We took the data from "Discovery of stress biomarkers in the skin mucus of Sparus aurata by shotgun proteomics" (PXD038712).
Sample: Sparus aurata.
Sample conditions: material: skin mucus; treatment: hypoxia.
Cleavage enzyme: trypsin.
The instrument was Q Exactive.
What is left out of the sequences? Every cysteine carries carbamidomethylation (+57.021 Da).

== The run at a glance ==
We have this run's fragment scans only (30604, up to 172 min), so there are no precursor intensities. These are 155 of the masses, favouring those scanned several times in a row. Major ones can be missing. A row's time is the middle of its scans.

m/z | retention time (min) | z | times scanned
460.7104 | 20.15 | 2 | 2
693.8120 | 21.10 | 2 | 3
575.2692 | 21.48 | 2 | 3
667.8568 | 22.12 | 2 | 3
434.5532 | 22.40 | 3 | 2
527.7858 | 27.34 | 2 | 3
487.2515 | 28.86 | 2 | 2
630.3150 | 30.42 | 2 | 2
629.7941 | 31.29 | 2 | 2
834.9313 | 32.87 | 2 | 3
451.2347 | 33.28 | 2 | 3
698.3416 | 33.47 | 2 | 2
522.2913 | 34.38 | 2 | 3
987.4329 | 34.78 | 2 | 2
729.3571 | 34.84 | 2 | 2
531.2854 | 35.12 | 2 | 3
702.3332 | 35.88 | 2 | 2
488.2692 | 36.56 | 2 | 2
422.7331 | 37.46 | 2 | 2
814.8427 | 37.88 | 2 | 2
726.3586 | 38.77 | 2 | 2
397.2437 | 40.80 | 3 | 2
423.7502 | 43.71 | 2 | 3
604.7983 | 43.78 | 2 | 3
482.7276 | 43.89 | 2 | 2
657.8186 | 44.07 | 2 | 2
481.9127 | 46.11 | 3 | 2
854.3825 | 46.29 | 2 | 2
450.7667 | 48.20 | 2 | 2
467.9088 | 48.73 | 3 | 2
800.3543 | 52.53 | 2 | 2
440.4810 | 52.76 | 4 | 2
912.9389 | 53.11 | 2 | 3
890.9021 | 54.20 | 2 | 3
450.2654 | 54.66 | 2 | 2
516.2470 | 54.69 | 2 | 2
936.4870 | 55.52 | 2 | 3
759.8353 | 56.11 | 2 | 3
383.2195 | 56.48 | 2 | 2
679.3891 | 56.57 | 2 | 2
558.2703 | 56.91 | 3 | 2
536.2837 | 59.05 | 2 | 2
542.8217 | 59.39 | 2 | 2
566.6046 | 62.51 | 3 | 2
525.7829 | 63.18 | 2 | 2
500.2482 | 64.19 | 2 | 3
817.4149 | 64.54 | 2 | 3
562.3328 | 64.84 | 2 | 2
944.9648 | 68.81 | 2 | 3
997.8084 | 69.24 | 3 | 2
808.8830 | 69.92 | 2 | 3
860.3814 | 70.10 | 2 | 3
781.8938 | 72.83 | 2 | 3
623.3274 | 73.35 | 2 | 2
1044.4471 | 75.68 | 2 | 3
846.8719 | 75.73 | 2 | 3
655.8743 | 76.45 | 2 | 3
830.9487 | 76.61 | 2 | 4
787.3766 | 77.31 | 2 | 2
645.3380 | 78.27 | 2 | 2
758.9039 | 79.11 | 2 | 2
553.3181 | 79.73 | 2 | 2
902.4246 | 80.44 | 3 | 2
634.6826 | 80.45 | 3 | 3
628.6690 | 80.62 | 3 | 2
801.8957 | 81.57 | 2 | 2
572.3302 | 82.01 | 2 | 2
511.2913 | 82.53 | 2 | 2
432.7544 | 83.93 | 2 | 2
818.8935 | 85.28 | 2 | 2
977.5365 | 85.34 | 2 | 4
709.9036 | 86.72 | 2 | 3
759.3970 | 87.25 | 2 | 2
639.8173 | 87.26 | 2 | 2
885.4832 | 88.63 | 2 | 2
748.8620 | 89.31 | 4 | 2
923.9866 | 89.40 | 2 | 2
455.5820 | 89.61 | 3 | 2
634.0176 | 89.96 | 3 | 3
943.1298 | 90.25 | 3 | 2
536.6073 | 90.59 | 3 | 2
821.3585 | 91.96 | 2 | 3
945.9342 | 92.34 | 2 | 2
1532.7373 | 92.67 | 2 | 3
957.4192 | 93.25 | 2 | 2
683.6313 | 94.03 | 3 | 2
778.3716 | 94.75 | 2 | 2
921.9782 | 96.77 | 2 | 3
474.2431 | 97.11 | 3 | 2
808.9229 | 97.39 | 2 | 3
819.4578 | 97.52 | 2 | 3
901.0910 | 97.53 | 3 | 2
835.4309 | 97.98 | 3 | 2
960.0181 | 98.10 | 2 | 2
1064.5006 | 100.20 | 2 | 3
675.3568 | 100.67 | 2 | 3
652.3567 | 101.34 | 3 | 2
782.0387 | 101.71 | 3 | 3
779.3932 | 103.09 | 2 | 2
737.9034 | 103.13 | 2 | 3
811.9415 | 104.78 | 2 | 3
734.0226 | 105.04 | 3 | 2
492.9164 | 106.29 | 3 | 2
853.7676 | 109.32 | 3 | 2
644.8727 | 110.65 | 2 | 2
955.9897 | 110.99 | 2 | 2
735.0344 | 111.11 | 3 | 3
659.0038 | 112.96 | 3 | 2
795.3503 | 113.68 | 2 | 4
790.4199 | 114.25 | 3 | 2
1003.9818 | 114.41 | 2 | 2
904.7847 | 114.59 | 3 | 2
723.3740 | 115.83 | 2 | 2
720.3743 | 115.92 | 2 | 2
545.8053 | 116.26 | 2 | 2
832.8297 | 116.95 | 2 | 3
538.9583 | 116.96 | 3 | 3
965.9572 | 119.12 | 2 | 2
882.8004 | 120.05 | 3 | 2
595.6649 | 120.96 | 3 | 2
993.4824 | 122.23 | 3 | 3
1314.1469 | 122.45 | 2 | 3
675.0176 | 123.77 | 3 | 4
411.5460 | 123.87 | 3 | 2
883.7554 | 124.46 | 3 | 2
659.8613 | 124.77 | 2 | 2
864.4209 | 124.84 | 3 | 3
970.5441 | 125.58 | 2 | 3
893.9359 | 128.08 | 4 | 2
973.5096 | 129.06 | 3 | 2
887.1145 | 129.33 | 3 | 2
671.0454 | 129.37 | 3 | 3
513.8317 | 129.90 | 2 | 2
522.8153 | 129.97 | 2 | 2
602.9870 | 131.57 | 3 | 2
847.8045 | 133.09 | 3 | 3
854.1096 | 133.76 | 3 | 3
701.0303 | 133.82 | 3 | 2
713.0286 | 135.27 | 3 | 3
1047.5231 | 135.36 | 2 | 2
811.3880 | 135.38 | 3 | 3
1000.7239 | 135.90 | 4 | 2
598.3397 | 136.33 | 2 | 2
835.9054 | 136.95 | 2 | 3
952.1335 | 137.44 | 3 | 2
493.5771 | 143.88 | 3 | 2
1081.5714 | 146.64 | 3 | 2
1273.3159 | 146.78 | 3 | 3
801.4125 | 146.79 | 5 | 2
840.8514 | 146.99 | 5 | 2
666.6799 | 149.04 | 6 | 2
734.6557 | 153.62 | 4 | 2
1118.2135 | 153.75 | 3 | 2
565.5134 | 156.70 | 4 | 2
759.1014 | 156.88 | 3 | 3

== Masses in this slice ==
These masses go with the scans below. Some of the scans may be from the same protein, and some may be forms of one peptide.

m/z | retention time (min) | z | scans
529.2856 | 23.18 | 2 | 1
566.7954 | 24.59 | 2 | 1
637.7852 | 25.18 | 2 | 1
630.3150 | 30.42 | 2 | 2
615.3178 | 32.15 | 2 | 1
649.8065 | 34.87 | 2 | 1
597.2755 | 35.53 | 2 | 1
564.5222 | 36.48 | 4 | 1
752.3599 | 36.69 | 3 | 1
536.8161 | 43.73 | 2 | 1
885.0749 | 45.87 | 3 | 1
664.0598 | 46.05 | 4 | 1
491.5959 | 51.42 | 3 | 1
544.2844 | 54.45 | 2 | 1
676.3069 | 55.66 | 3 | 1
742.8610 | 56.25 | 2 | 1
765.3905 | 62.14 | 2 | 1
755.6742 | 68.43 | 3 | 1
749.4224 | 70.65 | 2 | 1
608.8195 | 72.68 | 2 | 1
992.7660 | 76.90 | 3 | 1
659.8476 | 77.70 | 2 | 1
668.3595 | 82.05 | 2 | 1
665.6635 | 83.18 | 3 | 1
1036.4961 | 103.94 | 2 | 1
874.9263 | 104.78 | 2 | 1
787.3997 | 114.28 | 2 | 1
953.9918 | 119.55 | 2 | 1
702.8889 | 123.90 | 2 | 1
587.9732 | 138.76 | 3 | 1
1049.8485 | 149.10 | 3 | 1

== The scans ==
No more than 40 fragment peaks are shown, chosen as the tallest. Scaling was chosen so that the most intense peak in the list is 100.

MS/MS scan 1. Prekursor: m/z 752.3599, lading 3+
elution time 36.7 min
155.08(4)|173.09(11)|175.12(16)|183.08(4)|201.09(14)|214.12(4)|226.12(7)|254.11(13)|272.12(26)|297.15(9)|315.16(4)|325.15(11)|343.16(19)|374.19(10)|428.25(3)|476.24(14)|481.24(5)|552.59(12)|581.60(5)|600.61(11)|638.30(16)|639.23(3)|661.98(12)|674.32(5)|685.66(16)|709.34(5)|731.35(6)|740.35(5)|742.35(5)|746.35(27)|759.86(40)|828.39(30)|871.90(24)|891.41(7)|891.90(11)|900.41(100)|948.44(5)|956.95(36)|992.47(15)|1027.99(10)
Ions assigned: 900.41 = y17++, 759.86 = y14++, 956.95 = y18++, 828.39 = y15++, 746.35 = parent-H2O+++, 272.12 = b3, 871.90 = y16++, 343.16 = b4, 175.12 = y1, 685.66 = y20+++, 992.47 = y19++, 476.24 = y4, 201.09 = b2, 254.11 = b3-H2O, 661.98 = y19+++, 891.90 = y17-NH3++, 325.15 = b4-H2O, 173.09 = a2, 1027.99 = y20++, 374.19 = y6++, 731.35 = y13++, 481.24 = y8++, 674.32 = y12++, 709.34 = y21+++, 948.44 = y18-NH3++, 183.08 = b2-H2O, 315.16 = a4, 214.12 = AAA internal
Putative peptide: EAAALGSHGNSAVEVDRDTAER
Est. probability: 0.99
Other contenders: n/a
Source protein: V-type proton ATPase subunit G (ATP6V1G1, A0A671W205)

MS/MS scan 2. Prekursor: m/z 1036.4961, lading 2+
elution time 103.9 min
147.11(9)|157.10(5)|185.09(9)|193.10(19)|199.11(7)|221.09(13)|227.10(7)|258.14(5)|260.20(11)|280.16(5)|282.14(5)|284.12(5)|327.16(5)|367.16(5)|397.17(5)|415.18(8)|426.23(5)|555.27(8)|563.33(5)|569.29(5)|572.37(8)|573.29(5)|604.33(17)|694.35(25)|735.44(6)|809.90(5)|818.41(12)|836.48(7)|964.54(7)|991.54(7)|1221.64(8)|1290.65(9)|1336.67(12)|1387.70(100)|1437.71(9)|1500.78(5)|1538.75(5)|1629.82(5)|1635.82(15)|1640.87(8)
Ions assigned: 193.10 = a2, 1635.82 = y14, 221.09 = b2, 1336.67 = y11, 818.41 = y14++, 260.20 = y2, 147.11 = y1, 1437.71 = y12, 415.18 = TDPT internal, 572.37 = y5, 1221.64 = y10, 964.54 = y8, 836.48 = y7, 735.44 = y6, 1538.75 = y13, 809.90 = y14-NH3++
Putative peptide: GYTDPTTDEQQTYAQLLK
Est. probability: 0.99
Other contenders: n/a
Source protein: Plectin (pleca, A0A671YRC3)
Probably co-isolated: TGVSVEIPPSDSSSETVILR [z=2] - 258.14 = b3, 573.29 = b6, 991.54 = y9, 1290.65 = y12, 1387.70 = y13, 1500.78 = y14, 1629.82 = y15

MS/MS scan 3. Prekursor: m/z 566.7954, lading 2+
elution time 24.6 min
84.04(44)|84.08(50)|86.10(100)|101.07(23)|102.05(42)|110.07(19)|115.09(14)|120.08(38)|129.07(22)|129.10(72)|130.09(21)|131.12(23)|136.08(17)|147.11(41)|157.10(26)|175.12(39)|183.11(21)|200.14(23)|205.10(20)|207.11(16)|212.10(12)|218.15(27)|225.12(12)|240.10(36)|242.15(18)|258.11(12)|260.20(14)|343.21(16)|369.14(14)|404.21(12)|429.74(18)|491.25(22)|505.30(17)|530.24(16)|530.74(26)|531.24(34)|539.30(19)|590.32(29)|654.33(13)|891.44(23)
Ions assigned: 86.10 = L/I immonium, 129.10 = y1-H2O, 84.08 = K-NH3 immonium, 84.04 = E-H2O immonium, 102.05 = a1, 147.11 = y1, 240.10 = b2-H2O, 218.15 = y2, 200.14 = y2-H2O, 101.07 = Q immonium, 130.09 = y1-NH3, 505.30 = y5, 369.14 = b3-H2O, 258.11 = b2
Putative peptide: EQELQTSVAK
Est. probability: 0.90
Other contenders: n/a
Source protein: Structural maintenance of chromosomes protein 6 (si:dkey-119f1.1, A0A671XCE4)

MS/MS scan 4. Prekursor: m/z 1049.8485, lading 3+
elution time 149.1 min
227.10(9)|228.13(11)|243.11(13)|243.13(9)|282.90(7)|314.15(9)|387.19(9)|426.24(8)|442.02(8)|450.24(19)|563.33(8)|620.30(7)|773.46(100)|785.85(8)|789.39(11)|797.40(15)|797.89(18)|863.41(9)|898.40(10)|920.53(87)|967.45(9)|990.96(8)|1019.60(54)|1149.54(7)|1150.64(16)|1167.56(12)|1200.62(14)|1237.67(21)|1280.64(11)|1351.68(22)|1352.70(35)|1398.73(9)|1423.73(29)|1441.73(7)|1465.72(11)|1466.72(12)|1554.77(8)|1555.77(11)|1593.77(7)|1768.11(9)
Ions assigned: 773.46 = y6, 920.53 = y7, 1019.60 = y8, 1352.70 = y11, 1423.73 = y12, 1351.68 = b13, 1237.67 = y10, 450.24 = y3, 797.89 = b15++ isotope, 1150.64 = y9, 797.40 = b15++, 243.11 = NQ internal, 1167.56 = b11, 1466.72 = b14 isotope, 1465.72 = b14, 228.13 = LN internal, 1555.77 = y13 isotope, 1280.64 = b12, 314.15 = ANQ internal, 243.13 = EL internal, 387.19 = b4, 563.33 = y4, 1554.77 = y13, 990.96 = b19-NH3++, 1149.54 = b11-H2O, 1593.77 = b15
Putative peptide: TVGELNSLHSELANQMADSMVFPLIQFR
Est. probability: 0.90
Other contenders: n/a
Source protein: DCC-interacting protein 13-beta (APPL2, A0A671YMC7)

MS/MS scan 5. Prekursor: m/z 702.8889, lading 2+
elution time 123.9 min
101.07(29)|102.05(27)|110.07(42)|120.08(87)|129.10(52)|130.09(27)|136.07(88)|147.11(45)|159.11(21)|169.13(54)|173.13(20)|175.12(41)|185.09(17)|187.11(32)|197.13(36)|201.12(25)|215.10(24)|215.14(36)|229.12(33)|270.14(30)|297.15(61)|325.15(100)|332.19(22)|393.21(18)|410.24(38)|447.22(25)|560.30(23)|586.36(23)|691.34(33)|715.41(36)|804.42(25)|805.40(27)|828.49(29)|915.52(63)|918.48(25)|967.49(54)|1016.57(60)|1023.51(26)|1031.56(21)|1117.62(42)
Ions assigned: 915.52 = y8, 1016.57 = y9, 1117.62 = y10, 175.12 = y1, 715.41 = y6, 270.14 = b3-H2O, 828.49 = y7, 102.05 = E immonium, 586.36 = y5
Putative peptide: SSLTTSLENIIAR
Est. probability: 0.99
Other contenders: n/a
Source protein: TBC1 domain family member 4 (TBC1D4, A0A671UY36)

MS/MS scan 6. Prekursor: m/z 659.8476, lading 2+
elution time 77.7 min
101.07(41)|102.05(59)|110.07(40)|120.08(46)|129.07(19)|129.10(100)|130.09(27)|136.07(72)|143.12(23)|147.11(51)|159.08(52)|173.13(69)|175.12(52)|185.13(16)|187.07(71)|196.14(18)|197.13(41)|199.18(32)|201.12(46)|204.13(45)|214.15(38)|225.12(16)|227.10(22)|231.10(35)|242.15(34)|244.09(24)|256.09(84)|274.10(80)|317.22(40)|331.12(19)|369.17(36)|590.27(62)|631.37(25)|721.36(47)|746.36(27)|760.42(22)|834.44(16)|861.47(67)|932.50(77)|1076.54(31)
Ions assigned: 129.10 = y1-H2O, 256.09 = b3-H2O, 274.10 = b3, 932.50 = y9, 187.07 = b2, 861.47 = y8, 102.05 = E immonium, 159.08 = a2, 147.11 = y1, 204.13 = y2, 317.22 = y3, 369.17 = b4-H2O, 130.09 = y1-NH3, 631.37 = y6, 760.42 = y7, 331.12 = ESN internal
Putative peptide: DASLATESNILGK
Est. probability: 0.99
Other contenders: n/a
Source protein: Eukaryotic translation initiation factor 4E family member 3 (EIF4E3, A0A671XNK0)

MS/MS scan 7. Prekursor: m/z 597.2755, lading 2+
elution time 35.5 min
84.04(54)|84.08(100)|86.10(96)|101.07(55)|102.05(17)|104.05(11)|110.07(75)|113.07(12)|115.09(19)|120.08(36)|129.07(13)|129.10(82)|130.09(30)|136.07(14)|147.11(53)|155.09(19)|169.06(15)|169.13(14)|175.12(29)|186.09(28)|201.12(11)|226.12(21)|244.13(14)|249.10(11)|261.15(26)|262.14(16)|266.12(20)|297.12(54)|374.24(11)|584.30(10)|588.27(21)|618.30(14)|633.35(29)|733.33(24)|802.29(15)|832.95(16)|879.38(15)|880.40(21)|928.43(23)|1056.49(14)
Ions assigned: 84.08 = K-NH3 immonium, 86.10 = L/I immonium, 129.10 = y1-H2O, 101.07 = a1, 84.04 = E-H2O immonium, 297.12 = b3-NH3, 147.11 = y1, 120.08 = F immonium, 130.09 = y1-NH3, 186.09 = b2, 261.15 = y2, 733.33 = y6, 588.27 = parent-H2O++, 880.40 = y7, 102.05 = E immonium, 169.06 = b2-NH3, 802.29 = b7-H2O, 618.30 = y5, 244.13 = y2-NH3, 374.24 = y3
Putative peptide: QGQFDEDLNK
Est. probability: 0.99
Other contenders: n/a
Source protein: Plectin (pleca, A0A671YRC3)

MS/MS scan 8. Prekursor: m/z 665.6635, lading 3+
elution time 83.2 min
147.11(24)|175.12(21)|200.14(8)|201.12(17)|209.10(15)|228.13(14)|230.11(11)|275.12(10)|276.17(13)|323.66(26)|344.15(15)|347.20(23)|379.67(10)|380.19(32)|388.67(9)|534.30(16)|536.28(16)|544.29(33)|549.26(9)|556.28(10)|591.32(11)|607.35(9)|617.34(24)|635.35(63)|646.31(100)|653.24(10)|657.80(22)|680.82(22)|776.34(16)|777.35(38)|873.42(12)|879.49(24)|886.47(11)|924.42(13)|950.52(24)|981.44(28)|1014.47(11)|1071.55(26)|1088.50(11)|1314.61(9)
Ions assigned: 646.31 = y6, 635.35 = b5, 777.35 = y7, 380.19 = PPGQ internal, 981.44 = y9, 323.66 = y6++, 1071.55 = b10, 617.34 = b5-H2O, 347.20 = y3, 680.82 = y13++, 175.12 = y1, 536.28 = b10++, 534.30 = b4, 924.42 = y8, 886.47 = b8, 607.35 = a5, 549.26 = y5
Putative peptide: RTYITPPGQGFMPSDTAR
Est. probability: 0.99
Other contenders: n/a
Source protein: N(6)-L-threonylcarbamoyladenine synthase (OSGEP, A0A671VPK1)

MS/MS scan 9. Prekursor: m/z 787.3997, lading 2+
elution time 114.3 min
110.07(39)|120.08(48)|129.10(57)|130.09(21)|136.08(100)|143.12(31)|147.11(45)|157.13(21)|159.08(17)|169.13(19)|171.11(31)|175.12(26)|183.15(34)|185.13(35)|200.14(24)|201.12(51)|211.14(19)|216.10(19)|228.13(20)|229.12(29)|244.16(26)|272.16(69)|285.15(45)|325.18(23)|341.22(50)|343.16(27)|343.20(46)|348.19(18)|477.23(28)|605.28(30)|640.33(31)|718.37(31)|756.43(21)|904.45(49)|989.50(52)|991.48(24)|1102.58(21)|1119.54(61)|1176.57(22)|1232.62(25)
Ions assigned: 1119.54 = y10, 129.10 = y1-H2O, 341.22 = y3, 120.08 = F immonium, 285.15 = b3, 147.11 = y1, 143.12 = a2, 171.11 = b2, 244.16 = y2, 991.48 = y9, 1176.57 = y11, 130.09 = y1-NH3
Putative peptide: AVNLGQGFPDFSPPK
Est. probability: 0.90
Other contenders: n/a
Source protein: Kynurenine--oxoglutarate transaminase 3 (KYAT1, A0A671W3U3)

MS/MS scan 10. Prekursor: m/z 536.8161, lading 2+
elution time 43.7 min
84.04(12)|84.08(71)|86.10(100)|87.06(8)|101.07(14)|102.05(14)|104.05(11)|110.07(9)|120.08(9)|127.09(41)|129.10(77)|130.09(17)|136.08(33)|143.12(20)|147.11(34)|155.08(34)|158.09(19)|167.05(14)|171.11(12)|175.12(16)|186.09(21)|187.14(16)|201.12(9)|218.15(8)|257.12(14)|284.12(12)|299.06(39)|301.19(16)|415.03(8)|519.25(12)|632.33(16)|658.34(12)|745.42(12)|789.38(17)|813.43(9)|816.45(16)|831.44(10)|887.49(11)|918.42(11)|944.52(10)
Ions assigned: 86.10 = L/I immonium, 129.10 = y1-H2O, 84.08 = K-NH3 immonium, 147.11 = y1, 130.09 = y1-NH3, 102.05 = E immonium, 84.04 = E-H2O immonium, 831.44 = y7, 944.52 = y8, 813.43 = b7
Putative peptide: KLEEEALLK
Est. probability: 0.99
Other contenders: n/a
Source protein: Spliceosome associated factor 1, recruiter of U4/U6.U5 tri-snRNP (sart1, A0A671YAQ5)
Probably co-isolated: NAAALLSQER [z=2] - 175.12 = y1, 186.09 = b2, 257.12 = b3, 519.25 = y4, 632.33 = y5, 745.42 = y6, 816.45 = y7, 887.49 = y8

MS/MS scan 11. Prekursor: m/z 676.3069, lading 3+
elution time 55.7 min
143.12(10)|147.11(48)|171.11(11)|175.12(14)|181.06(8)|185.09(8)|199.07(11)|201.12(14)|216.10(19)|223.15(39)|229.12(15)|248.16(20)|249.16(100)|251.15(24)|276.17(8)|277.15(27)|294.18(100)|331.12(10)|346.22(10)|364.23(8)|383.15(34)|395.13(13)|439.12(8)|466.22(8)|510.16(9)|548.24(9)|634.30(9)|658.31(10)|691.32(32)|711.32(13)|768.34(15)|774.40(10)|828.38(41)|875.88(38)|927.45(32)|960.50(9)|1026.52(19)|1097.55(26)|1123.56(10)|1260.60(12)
Ions assigned: 249.16 = a2, 147.11 = y1, 828.38 = y8, 875.88 = y16++, 927.45 = y9, 691.32 = y7, 277.15 = b2, 1097.55 = y11, 248.16 = y2, 216.10 = SQ internal, 1026.52 = y10, 768.34 = y14++, 201.12 = LS internal, 395.13 = CYA internal, 1260.60 = y12, 171.11 = AV internal, 331.12 = SQD internal, 143.12 = AV-CO internal, 510.16 = DCYA internal, 634.30 = y6, 439.12 = DCY internal
Putative peptide: YLSQDCYAVVHGGAEETK
Est. probability: 0.90
Other contenders: n/a
Source protein: Aldehyde dehydrogenase (ALDH3B2, A0A671U8A5)

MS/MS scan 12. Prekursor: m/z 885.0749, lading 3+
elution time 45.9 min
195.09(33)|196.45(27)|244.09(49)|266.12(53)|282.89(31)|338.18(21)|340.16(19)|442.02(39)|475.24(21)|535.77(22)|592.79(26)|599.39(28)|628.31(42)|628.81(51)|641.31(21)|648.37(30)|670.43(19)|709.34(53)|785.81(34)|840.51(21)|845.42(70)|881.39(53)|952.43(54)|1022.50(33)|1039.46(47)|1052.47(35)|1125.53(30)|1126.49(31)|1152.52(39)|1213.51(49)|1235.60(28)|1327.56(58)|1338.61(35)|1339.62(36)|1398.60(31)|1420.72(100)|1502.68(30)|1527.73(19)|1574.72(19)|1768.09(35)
Ions assigned: 845.42 = b8, 1327.56 = y14, 952.43 = y10, 709.34 = y7, 881.39 = y9, 628.81 = b12++ isotope, 1213.51 = y13, 244.09 = AGD internal, 1039.46 = y11, 628.31 = b12++, 1398.60 = y15, 1126.49 = y12, 592.79 = b11++, 535.77 = b10++, 475.24 = b4, 338.18 = b3, 340.16 = PQN internal, 1527.73 = b15
Putative peptide: SHLHIGEAPQNAANSSSAGDGTTTSSR
Est. probability: 0.99
Other contenders: n/a
Source protein: TBC1 domain family member 4 (TBC1D4, A0A671UY36)

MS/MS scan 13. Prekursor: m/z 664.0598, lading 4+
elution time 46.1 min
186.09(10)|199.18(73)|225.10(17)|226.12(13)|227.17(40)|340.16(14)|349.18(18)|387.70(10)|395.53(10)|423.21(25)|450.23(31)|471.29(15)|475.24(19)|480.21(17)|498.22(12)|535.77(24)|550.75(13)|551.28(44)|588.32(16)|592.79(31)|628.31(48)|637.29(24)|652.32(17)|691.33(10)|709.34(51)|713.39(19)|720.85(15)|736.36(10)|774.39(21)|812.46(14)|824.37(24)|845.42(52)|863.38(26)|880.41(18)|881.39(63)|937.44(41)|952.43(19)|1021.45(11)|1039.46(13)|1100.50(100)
The same neutral mass as scan 12, at another charge and at about the same time. The peaks in common include scan 12's b8, b10++, b11++, b12++, y7, y9, y10 and y11.
Ions assigned: 881.39 = y9, 845.42 = b8, 709.34 = y7, 628.31 = b12++, 551.28 = y5, 450.23 = y4, 592.79 = b11++, 863.38 = y9-H2O, 423.21 = b8++, 535.77 = b10++, 824.37 = y8, 774.39 = b7, 475.24 = b4, 952.43 = y10, 349.18 = y3, 652.32 = y6, 225.10 = b2, 588.32 = b5, 720.85 = b14++, 340.16 = PQN internal, 1039.46 = y11, 226.12 = PQ internal, 1021.45 = y11-H2O, 691.33 = y7-H2O, 387.70 = b7++, 186.09 = NA internal, 395.53 = b11+++
Putative peptide: SHLHIGEAPQNAANSSSAGDGTTTSSR
Est. probability: 0.99
Other contenders: n/a
Source protein: TBC1 domain family member 4 (TBC1D4, A0A671UY36)
Probably co-isolated: IIYGGSVTGATCK [z=2] - 227.17 = b2, 637.29 = y6, 736.36 = y7, 880.41 = y9, 937.44 = y10, 1100.50 = y11

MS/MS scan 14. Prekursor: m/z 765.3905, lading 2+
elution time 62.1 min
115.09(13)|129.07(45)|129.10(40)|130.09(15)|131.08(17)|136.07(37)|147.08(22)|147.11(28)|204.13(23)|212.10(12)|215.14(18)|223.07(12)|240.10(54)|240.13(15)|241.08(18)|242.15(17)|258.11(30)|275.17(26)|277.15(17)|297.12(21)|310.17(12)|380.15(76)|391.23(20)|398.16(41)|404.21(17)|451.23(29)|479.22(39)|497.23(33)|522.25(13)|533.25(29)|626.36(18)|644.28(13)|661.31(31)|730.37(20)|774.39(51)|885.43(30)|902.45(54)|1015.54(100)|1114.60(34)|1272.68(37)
Ions assigned: 1015.54 = y9, 902.45 = y8, 240.10 = b2-H2O, 774.39 = y7, 129.07 = AG internal, 398.16 = b4-H2O, 129.10 = y1-H2O, 1272.68 = y12, 1114.60 = y10, 497.23 = b5-H2O, 661.31 = y6, 258.11 = b2, 885.43 = y8-NH3, 533.25 = y5, 147.11 = y1, 275.17 = y3, 204.13 = y2, 297.12 = b3-H2O, 241.08 = b2-NH3, 404.21 = y4, 242.15 = LQ internal, 130.09 = y1-NH3, 644.28 = y6-NH3
Putative peptide: EQGTVLQLQEEAGK
Est. probability: 0.99
Other contenders: n/a
Source protein: Plectin (pleca, A0A671YRC3)

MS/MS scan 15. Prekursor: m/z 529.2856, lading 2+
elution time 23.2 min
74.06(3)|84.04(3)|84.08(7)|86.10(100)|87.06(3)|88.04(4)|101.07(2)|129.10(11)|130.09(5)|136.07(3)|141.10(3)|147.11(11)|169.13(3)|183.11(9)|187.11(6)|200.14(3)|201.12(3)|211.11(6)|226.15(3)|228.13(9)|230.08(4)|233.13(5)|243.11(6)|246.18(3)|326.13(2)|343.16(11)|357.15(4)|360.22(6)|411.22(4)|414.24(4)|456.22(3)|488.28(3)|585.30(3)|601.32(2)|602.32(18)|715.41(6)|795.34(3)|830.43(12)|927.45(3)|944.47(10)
Ions assigned: 86.10 = L/I immonium, 602.32 = y5, 830.43 = y7, 343.16 = b3, 129.10 = y1-H2O, 147.11 = y1, 944.47 = y8, 228.13 = b2, 84.08 = K-NH3 immonium, 715.41 = y6, 211.11 = b2-NH3, 243.11 = NQ internal, 360.22 = y3, 130.09 = y1-NH3, 230.08 = ND internal, 88.04 = D immonium, 357.15 = NQN internal, 488.28 = y4, 84.04 = Q-NH3 immonium, 200.14 = a2, 585.30 = y5-NH3, 246.18 = y2, 927.45 = y8-NH3, 456.22 = NQNV internal, 87.06 = N immonium, 326.13 = b3-NH3, 101.07 = Q immonium
Putative peptide: INDINQNVK
Est. probability: 0.99
Other contenders: n/a
Source protein: Complement C3-like (LOC115582857, A0A671YR33)

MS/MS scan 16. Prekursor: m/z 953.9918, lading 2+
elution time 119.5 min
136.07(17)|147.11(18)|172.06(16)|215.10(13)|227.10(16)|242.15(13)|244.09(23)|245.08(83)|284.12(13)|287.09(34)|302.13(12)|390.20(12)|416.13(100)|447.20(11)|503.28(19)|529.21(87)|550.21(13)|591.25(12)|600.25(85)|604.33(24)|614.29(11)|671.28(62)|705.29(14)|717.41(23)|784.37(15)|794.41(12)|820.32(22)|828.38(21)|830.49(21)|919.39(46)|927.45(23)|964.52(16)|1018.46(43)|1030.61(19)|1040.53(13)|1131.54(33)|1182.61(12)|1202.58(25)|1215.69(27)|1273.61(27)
Ions assigned: 1215.69 = y11, 604.33 = y5, 717.41 = y6, 830.49 = y7, 503.28 = y4, 1030.61 = y9, 147.11 = y1, 215.10 = b2, 284.12 = b3-H2O, 390.20 = y3, 794.41 = y14-H2O++, 302.13 = b3
Putative peptide: VDSFNEGQTVILTLQDK
Est. probability: 0.99
Other contenders: n/a
Source protein: Spliceosome associated factor 1, recruiter of U4/U6.U5 tri-snRNP (sart1, A0A671YAQ5)

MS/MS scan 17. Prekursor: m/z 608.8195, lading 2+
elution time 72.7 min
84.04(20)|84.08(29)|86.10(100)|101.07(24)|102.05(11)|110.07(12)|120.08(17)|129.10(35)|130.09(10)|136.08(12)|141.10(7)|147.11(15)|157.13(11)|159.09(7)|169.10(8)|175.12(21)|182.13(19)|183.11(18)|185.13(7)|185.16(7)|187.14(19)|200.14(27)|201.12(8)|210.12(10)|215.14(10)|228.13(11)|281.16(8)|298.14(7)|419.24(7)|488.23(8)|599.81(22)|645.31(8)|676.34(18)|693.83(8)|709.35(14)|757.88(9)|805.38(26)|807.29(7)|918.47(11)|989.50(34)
Ions assigned: 86.10 = L/I immonium, 989.50 = y8, 200.14 = a2, 805.38 = y6, 101.07 = a1, 599.81 = parent-H2O++, 175.12 = y1, 84.04 = E-H2O immonium, 676.34 = y5, 918.47 = y7, 228.13 = b2, 102.05 = E immonium, 157.13 = AL-CO internal, 210.12 = b2-H2O, 281.16 = b3-H2O, 185.13 = AL internal, 419.24 = y3
Putative peptide: QVALEQEMLR
Est. probability: 0.99
Other contenders: n/a
Source protein: Trichohyalin-like (LOC115581325, A0A671U6P6)

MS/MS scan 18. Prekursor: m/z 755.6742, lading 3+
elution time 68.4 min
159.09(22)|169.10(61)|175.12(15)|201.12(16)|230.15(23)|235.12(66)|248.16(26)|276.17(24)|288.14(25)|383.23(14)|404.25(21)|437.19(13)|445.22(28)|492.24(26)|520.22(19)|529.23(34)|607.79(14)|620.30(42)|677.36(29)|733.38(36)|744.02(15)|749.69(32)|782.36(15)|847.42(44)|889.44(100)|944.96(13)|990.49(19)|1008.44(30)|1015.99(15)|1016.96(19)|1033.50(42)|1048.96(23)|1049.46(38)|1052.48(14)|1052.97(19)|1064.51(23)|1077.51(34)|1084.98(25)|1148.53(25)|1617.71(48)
Ions assigned: 889.44 = y8, 169.10 = b2, 1049.46 = y19++ isotope, 529.23 = b10++, 1077.51 = y10, 677.36 = y6, 445.22 = y8++, 248.16 = y2, 230.15 = y2-H2O, 1048.96 = y19++, 159.09 = W immonium, 404.25 = y4, 520.22 = b10-H2O++, 1016.96 = y19-CH4SO++, 990.49 = y9, 437.19 = b8++
Putative peptide: PASGRPM[Oxidation]CPSMSTPDSWGVTK
Est. probability: 0.90
Other contenders: n/a
Source protein: Betaine-homocysteine methyltransferase (LOC115592654, A0A671VFF0)

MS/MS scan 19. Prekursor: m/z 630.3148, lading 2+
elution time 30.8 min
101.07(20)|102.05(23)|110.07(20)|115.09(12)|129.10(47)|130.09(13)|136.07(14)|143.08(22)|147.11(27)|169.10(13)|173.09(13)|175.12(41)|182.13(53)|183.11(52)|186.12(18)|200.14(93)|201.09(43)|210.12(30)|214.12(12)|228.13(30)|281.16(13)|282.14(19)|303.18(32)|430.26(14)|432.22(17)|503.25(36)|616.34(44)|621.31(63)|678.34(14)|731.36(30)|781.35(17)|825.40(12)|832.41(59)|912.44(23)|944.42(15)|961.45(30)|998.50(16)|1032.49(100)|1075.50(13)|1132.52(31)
Ions assigned: 1032.49 = y9, 200.14 = a2, 621.31 = parent-H2O++, 832.41 = y7, 616.34 = y5, 201.09 = AE internal, 175.12 = y1, 503.25 = y4, 303.18 = y2, 731.36 = y6, 961.45 = y8, 228.13 = b2, 210.12 = b2-H2O, 102.05 = E immonium, 101.07 = a1, 282.14 = b3-NH3, 432.22 = y3, 281.16 = b3-H2O, 173.09 = AE-CO internal
Putative peptide: QVAETDLAEQR
Est. probability: 0.99
Other contenders: n/a
Source protein: Plectin (pleca, A0A671YRC3)

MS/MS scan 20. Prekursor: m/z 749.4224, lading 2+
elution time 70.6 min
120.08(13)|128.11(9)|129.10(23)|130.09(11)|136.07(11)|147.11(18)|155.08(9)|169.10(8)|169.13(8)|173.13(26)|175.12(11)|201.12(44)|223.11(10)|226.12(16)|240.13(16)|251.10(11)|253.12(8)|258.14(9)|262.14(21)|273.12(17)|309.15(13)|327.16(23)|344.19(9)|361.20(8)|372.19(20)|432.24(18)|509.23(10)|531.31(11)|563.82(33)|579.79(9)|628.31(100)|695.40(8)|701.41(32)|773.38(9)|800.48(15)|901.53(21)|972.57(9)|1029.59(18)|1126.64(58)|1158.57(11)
Ions assigned: 1126.64 = y12, 201.12 = b2, 563.82 = y12++, 701.41 = y7, 173.13 = a2, 129.10 = y1-H2O, 327.16 = PGAT internal, 901.53 = y9, 262.14 = y2, 372.19 = b4, 1029.59 = y11, 432.24 = y4, 147.11 = y1, 273.12 = TGN internal, 226.12 = PGA internal, 240.13 = b3-H2O, 800.48 = y8, 130.09 = y1-NH3, 531.31 = y5, 509.23 = b6-NH3, 972.57 = y10, 258.14 = b3, 344.19 = a4, 155.08 = PG internal, 361.20 = y3
Putative peptide: VTGNPGATVGLVAVDK
Est. probability: 0.90
Other contenders: n/a
Source protein: Complement C3-like (LOC115582857, A0A671YR33)

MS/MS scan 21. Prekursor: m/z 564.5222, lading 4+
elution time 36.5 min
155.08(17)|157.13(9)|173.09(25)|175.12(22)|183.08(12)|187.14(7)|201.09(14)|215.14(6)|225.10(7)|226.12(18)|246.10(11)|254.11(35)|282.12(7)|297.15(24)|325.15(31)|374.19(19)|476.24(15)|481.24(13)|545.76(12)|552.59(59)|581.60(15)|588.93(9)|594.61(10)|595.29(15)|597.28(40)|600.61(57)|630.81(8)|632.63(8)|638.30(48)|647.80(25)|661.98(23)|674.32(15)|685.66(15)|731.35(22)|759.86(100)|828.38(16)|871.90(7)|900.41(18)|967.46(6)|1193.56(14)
The same neutral mass as scan 1, at another charge and at about the same time. Recurring here: that scan's y12++, y13++, y14++, y15++, y16++, y17++, y19+++ and y20+++.
Ions assigned: 759.86 = y14++, 552.59 = y15+++, 600.61 = y17+++, 638.30 = y18+++, 254.11 = b3-H2O, 325.15 = b4-H2O, 173.09 = a2, 647.80 = b14++, 661.98 = y19+++, 175.12 = y1, 731.35 = y13++, 374.19 = y6++, 900.41 = y17++, 828.38 = y15++, 581.60 = y16+++, 674.32 = y12++, 476.24 = y4, 685.66 = y20+++, 595.29 = y10++, 201.09 = b2, 481.24 = y8++, 545.76 = y9++, 183.08 = b2-H2O, 630.81 = y11++, 282.12 = GSH internal, 225.10 = SH internal, 871.90 = y16++
Putative peptide: EAAALGSHGNSAVEVDRDTAER
Est. probability: 0.99
Other contenders: n/a
Source protein: V-type proton ATPase subunit G (ATP6V1G1, A0A671W205)

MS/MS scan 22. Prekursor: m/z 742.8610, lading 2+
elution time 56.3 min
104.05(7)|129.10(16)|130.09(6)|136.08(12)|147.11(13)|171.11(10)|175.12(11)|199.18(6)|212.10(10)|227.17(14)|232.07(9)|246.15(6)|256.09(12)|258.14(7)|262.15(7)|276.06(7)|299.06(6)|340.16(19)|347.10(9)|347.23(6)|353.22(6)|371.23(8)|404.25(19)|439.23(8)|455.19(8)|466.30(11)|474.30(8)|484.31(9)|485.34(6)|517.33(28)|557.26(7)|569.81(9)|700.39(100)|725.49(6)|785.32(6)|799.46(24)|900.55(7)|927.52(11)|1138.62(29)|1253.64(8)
Ions assigned: 700.39 = y6, 1138.62 = y10, 799.46 = y7, 340.16 = PNQ internal, 175.12 = y1, 927.52 = y8, 212.10 = PN internal, 347.10 = b3, 569.81 = y10++, 232.07 = b2, 474.30 = y4, 439.23 = PNQV internal, 455.19 = DPNQ internal, 1253.64 = y11, 276.06 = CD internal, 262.15 = y2, 785.32 = b7
Putative peptide: ACDPNQVPEVISR
Est. probability: 0.99
Other contenders: n/a
Source protein: TBC1 domain family member 4 (TBC1D4, A0A671UY36)

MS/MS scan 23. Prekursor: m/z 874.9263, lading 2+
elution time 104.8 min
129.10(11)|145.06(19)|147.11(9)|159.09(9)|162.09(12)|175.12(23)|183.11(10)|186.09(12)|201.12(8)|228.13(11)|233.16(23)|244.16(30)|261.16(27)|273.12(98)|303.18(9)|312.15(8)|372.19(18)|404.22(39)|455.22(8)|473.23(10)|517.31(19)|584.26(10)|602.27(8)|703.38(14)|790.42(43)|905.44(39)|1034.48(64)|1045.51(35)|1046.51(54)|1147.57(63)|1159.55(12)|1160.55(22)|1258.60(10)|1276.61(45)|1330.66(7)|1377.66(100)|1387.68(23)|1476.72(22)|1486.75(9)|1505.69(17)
Ions assigned: 1377.66 = y11, 273.12 = b3, 1034.48 = y8, 1147.57 = y9, 1276.61 = y10, 790.42 = y6, 404.22 = y3, 905.44 = y7, 175.12 = y1, 1476.72 = y12, 145.06 = b2, 517.31 = y4, 372.19 = b4, 703.38 = y5, 186.09 = GQ internal, 228.13 = QV internal, 1258.60 = y10-H2O, 584.26 = b6-H2O, 473.23 = b5, 183.11 = VT-H2O internal, 303.18 = y2, 159.09 = W immonium, 602.27 = b6, 201.12 = VT internal, 455.22 = b5-H2O
Putative peptide: SGQVTELEDSWITQR
Est. probability: 0.99
Other contenders: n/a
Source protein: N(6)-L-threonylcarbamoyladenine synthase (OSGEP, A0A671VPK1)

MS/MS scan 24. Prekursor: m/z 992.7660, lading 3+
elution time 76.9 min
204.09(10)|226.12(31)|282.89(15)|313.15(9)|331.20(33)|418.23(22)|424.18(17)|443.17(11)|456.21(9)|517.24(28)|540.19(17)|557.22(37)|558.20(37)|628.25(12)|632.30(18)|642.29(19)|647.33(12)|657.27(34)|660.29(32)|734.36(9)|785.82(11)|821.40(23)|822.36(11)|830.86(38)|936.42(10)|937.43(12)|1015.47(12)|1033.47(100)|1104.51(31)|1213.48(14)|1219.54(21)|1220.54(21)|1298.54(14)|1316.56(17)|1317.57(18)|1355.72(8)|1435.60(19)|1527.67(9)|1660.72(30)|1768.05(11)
Ions assigned: 1033.47 = y10, 830.86 = y16++, 557.22 = PQSED internal, 558.20 = PTEDD internal, 657.27 = PTEDDV internal, 331.20 = y3, 660.29 = b7, 1104.51 = y11, 226.12 = PQ internal, 1660.72 = y16, 517.24 = y10++, 821.40 = y8, 418.23 = y4, 1220.54 = y12 isotope, 1219.54 = y12, 1435.60 = y14, 642.29 = b7-H2O, 1317.57 = b13 isotope, 632.30 = a7, 1316.56 = b13, 1298.54 = b13-H2O, 628.25 = PQSEDA internal, 1015.47 = y10-H2O, 937.43 = y9 isotope, 647.33 = y6, 443.17 = PTED internal, 936.42 = y9, 313.15 = PQS internal, 734.36 = y7
Putative peptide: GFSDGPVPTEDDVPQSEDAPDSSTQSPSK
Est. probability: 0.90
Other contenders: n/a
Source protein: Golgin A4 (GOLGA4, A0A671YR02)

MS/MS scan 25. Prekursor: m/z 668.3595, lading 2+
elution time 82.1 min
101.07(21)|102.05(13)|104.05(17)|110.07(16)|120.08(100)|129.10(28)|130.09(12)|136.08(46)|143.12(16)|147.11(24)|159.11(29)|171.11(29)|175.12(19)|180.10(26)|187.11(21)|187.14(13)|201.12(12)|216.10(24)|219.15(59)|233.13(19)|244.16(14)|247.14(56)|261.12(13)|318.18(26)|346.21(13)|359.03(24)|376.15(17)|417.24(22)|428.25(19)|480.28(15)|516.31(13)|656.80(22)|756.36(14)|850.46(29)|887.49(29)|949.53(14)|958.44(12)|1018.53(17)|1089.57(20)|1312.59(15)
Ions assigned: 120.08 = F immonium, 219.15 = a2, 247.14 = b2, 887.49 = y9, 171.11 = VA internal, 129.10 = y1-H2O, 318.18 = b3, 147.11 = y1, 417.24 = y4, 101.07 = Q immonium, 1089.57 = y11, 1018.53 = y10, 104.05 = M immonium, 143.12 = VA-CO internal, 516.31 = y5, 346.21 = y3, 201.12 = SL internal, 130.09 = y1-NH3
Putative peptide: VFAMGNSLVAAQK
Est. probability: 0.99
Other contenders: n/a
Source protein: Complement C3-like (LOC115582857, A0A671YR33)

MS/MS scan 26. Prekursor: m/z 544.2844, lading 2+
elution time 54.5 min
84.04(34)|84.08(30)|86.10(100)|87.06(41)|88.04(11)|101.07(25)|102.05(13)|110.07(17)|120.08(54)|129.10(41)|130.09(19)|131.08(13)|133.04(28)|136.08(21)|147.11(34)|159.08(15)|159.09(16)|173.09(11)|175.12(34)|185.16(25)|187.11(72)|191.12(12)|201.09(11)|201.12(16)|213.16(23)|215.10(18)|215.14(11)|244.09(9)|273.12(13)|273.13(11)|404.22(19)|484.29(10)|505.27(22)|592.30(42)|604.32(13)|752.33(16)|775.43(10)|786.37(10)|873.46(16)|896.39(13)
Ions assigned: 86.10 = L/I immonium, 187.11 = a2, 129.10 = y1-H2O, 84.04 = E-H2O immonium, 147.11 = y1, 84.08 = K-NH3 immonium, 101.07 = Q immonium, 130.09 = y1-NH3, 215.10 = b2, 873.46 = y7, 102.05 = E immonium, 88.04 = a1
Putative peptide: DVDQLQEIK
Est. probability: 0.90
Other contenders: n/a
Source protein: Argininosuccinate lyase (ASL, A0A671W5Y1)
Probably co-isolated: ASNWFQGSCSTTQR [z=3] - 159.08 = b2, 175.12 = y1, 273.12 = b3, 404.22 = y3, 505.27 = y4, 592.30 = y5, 752.33 = y6, 896.39 = y8

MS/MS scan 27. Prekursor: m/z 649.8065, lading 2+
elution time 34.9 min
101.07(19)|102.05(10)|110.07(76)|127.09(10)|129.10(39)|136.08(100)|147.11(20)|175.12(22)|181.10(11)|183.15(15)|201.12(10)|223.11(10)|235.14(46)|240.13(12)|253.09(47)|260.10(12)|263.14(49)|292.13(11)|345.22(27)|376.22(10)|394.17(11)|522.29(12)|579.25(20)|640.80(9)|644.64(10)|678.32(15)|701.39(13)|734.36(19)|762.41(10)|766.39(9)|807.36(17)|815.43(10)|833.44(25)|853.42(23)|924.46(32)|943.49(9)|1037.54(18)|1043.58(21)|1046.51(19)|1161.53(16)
Ions assigned: 136.08 = Y immonium, 129.10 = y1-H2O, 147.11 = y1, 579.25 = y5, 101.07 = Q immonium, 807.36 = y7, 678.32 = y6, 394.17 = y3, 102.05 = E immonium, 201.12 = b2, 640.80 = parent-H2O++
Putative peptide: LSYQEVGQCSK
Est. probability: 0.99
Other contenders: n/a
Source protein: TBC1 domain family member 4 (TBC1D4, A0A671UY36)

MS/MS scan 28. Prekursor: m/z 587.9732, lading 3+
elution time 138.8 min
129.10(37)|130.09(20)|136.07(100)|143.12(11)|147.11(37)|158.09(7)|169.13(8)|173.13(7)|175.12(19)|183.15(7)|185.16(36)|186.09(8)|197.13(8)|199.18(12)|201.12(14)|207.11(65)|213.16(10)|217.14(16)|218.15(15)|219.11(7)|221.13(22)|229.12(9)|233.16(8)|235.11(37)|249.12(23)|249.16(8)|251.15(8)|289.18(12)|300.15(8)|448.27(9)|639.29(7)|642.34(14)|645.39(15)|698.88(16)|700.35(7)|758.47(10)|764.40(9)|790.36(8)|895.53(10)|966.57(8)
Ions assigned: 136.07 = Y immonium, 207.11 = a2, 129.10 = y1-H2O, 147.11 = y1, 235.11 = b2, 185.16 = LV-CO internal, 130.09 = y1-NH3, 698.88 = y14++, 218.15 = y2, 645.39 = y7, 201.12 = y2-NH3, 642.34 = y13++, 289.18 = y3, 895.53 = y9, 213.16 = LV internal, 758.47 = y8, 448.27 = y9++, 764.40 = y15++, 300.15 = LAD internal, 966.57 = y10, 251.15 = HI internal
Putative peptide: AYMLADMAHISGLVAAK
Est. probability: 0.99
Other contenders: n/a
Source protein: Serine hydroxymethyltransferase (SHMT2, A0A671XUY7)

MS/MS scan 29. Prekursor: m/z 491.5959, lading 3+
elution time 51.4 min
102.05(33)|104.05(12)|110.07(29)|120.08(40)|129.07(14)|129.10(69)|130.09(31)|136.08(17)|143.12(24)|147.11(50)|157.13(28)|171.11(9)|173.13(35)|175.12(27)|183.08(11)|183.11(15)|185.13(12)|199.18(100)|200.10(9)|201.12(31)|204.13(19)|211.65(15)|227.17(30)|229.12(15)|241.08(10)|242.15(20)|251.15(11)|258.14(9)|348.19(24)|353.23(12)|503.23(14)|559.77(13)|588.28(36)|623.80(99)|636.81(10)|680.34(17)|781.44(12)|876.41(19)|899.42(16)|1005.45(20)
Ions assigned: 199.18 = a2, 623.80 = y13++, 129.10 = y1-H2O, 147.11 = y1, 588.28 = y12++, 102.05 = E immonium, 130.09 = y1-NH3, 227.17 = b2, 157.13 = LA-CO internal, 143.12 = GL-CO internal, 348.19 = y4, 1005.45 = y10, 242.15 = LAG internal, 876.41 = y9, 204.13 = y2, 680.34 = y14++, 129.07 = AG internal, 503.23 = y10++, 559.77 = y11++, 185.13 = LA internal, 171.11 = GL internal
Putative peptide: LLAGLEADRADGSGK
Est. probability: 0.99
Other contenders: n/a
Source protein: selenide, water dikinase (SEPHS2, A0A671TV49)

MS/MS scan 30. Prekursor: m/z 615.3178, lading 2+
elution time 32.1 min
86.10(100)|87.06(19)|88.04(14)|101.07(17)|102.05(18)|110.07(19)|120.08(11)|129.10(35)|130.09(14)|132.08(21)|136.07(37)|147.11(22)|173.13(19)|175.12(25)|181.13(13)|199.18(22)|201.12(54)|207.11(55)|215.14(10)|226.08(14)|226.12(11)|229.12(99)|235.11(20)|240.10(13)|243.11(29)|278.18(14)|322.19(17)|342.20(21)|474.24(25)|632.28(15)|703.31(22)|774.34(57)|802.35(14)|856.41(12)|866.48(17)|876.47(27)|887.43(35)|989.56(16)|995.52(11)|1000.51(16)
Ions assigned: 86.10 = L/I immonium, 229.12 = b2, 774.34 = y7, 201.12 = a2, 887.43 = y8, 175.12 = y1, 474.24 = y4, 703.31 = y6, 342.20 = b3, 87.06 = N immonium, 102.05 = E immonium, 101.07 = Q immonium, 1000.51 = y9, 88.04 = D immonium
Putative peptide: VEIIANDQGNR picked at isotope +1
Est. probability: 0.90
Other contenders: n/a
Source protein: Heat shock protein 8 (HSPA8, A0A671U983)

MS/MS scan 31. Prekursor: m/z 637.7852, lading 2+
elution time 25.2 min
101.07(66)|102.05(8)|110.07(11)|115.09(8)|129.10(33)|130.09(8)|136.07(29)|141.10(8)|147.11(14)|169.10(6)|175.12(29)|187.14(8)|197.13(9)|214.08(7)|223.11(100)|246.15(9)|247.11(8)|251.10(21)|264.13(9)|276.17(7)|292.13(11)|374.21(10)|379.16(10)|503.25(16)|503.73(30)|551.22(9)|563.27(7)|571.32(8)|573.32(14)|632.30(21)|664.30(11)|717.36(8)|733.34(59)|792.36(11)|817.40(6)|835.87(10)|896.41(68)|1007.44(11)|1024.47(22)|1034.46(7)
Ions assigned: 223.11 = a2, 896.41 = y7, 101.07 = Q immonium, 733.34 = y6, 503.73 = y8-H2O++, 175.12 = y1, 136.07 = Y immonium, 1024.47 = y8, 632.30 = y5, 251.10 = b2, 503.25 = y4, 292.13 = YQ internal, 1007.44 = y8-NH3, 374.21 = y3, 379.16 = b3, 264.13 = YQ-CO internal, 246.15 = y2, 102.05 = E immonium
Putative peptide: SYQYTEEQAR
Est. probability: 0.99
Other contenders: n/a
Source protein: Plectin (pleca, A0A671YRC3)

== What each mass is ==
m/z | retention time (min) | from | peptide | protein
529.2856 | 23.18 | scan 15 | INDINQNVK | Complement C3-like (A0A671YR33)
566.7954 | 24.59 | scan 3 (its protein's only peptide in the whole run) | EQELQTSVAK | si:dkey-119f1.1 (rests on one peptide)
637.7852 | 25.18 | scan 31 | SYQYTEEQAR | pleca
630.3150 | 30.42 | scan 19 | QVAETDLAEQR | pleca
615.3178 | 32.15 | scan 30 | VEIIANDQGNR picked at isotope +1 | HSPA8
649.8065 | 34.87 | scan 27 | LSYQEVGQCSK | TBC1D4
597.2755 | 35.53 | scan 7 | QGQFDEDLNK | pleca
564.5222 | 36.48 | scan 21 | EAAALGSHGNSAVEVDRDTAER | ATP6V1G1
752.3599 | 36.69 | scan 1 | EAAALGSHGNSAVEVDRDTAER | ATP6V1G1
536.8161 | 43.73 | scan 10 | KLEEEALLK | sart1
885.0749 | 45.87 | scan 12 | SHLHIGEAPQNAANSSSAGDGTTTSSR | TBC1D4
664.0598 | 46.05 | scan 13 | SHLHIGEAPQNAANSSSAGDGTTTSSR | TBC1D4
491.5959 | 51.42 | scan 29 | LLAGLEADRADGSGK | SEPHS2
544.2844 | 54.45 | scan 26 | DVDQLQEIK | ASL
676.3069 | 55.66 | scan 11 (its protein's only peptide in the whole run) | YLSQDCYAVVHGGAEETK | ALDH3B2 (rests on one peptide)
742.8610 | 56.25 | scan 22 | ACDPNQVPEVISR | TBC1D4
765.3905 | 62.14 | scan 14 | EQGTVLQLQEEAGK | pleca
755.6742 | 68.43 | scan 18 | PASGRPM[Oxidation]CPSMSTPDSWGVTK | Betaine-homocysteine methyltransferase (A0A671VFF0)
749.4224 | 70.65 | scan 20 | VTGNPGATVGLVAVDK | Complement C3-like (A0A671YR33)
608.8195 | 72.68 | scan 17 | QVALEQEMLR | Trichohyalin-like (A0A671U6P6)
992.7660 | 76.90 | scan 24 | GFSDGPVPTEDDVPQSEDAPDSSTQSPSK | GOLGA4
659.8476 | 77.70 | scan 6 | DASLATESNILGK | EIF4E3
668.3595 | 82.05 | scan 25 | VFAMGNSLVAAQK | Complement C3-like (A0A671YR33)
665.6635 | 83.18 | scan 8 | RTYITPPGQGFMPSDTAR | OSGEP
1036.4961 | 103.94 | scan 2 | GYTDPTTDEQQTYAQLLK | pleca
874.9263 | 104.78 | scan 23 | SGQVTELEDSWITQR | OSGEP
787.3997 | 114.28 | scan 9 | AVNLGQGFPDFSPPK | KYAT1
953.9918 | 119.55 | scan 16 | VDSFNEGQTVILTLQDK | sart1
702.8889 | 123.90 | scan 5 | SSLTTSLENIIAR | TBC1D4
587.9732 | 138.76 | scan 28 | AYMLADMAHISGLVAAK | SHMT2
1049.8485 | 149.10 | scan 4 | TVGELNSLHSELANQMADSMVFPLIQFR | APPL2

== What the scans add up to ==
- Scans 2, 7, 14, 19 and 31: 5 peptides of Plectin (pleca, A0A671YRC3). These scans cover residues 1800-1813, 2487-2497, 3034-3043, 3756-3765 and 4045-4062 of its 4731 residues.
- Scans 5, 12, 13, 22 and 27: 4 peptides of TBC1 domain family member 4 (TBC1D4, A0A671UY36). These scans cover residues 8-20, 381-407, 419-431 and 665-675 of its 1082 residues.
- Scans 8 and 23: 2 peptides of N(6)-L-threonylcarbamoyladenine synthase (OSGEP, A0A671VPK1). These scans cover residues 53-70 and 332-346 of its 359 residues.
- Scans 10 and 16: 2 peptides of Spliceosome associated factor 1, recruiter of U4/U6.U5 tri-snRNP (sart1, A0A671YAQ5). These scans cover residues 240-256 and 732-740 of its 783 residues.
- Scans 15, 20 and 25: 3 peptides of Complement C3-like (LOC115582857, A0A671YR33). These scans cover residues 574-589, 1078-1090 and 1311-1319 of its 1654 residues.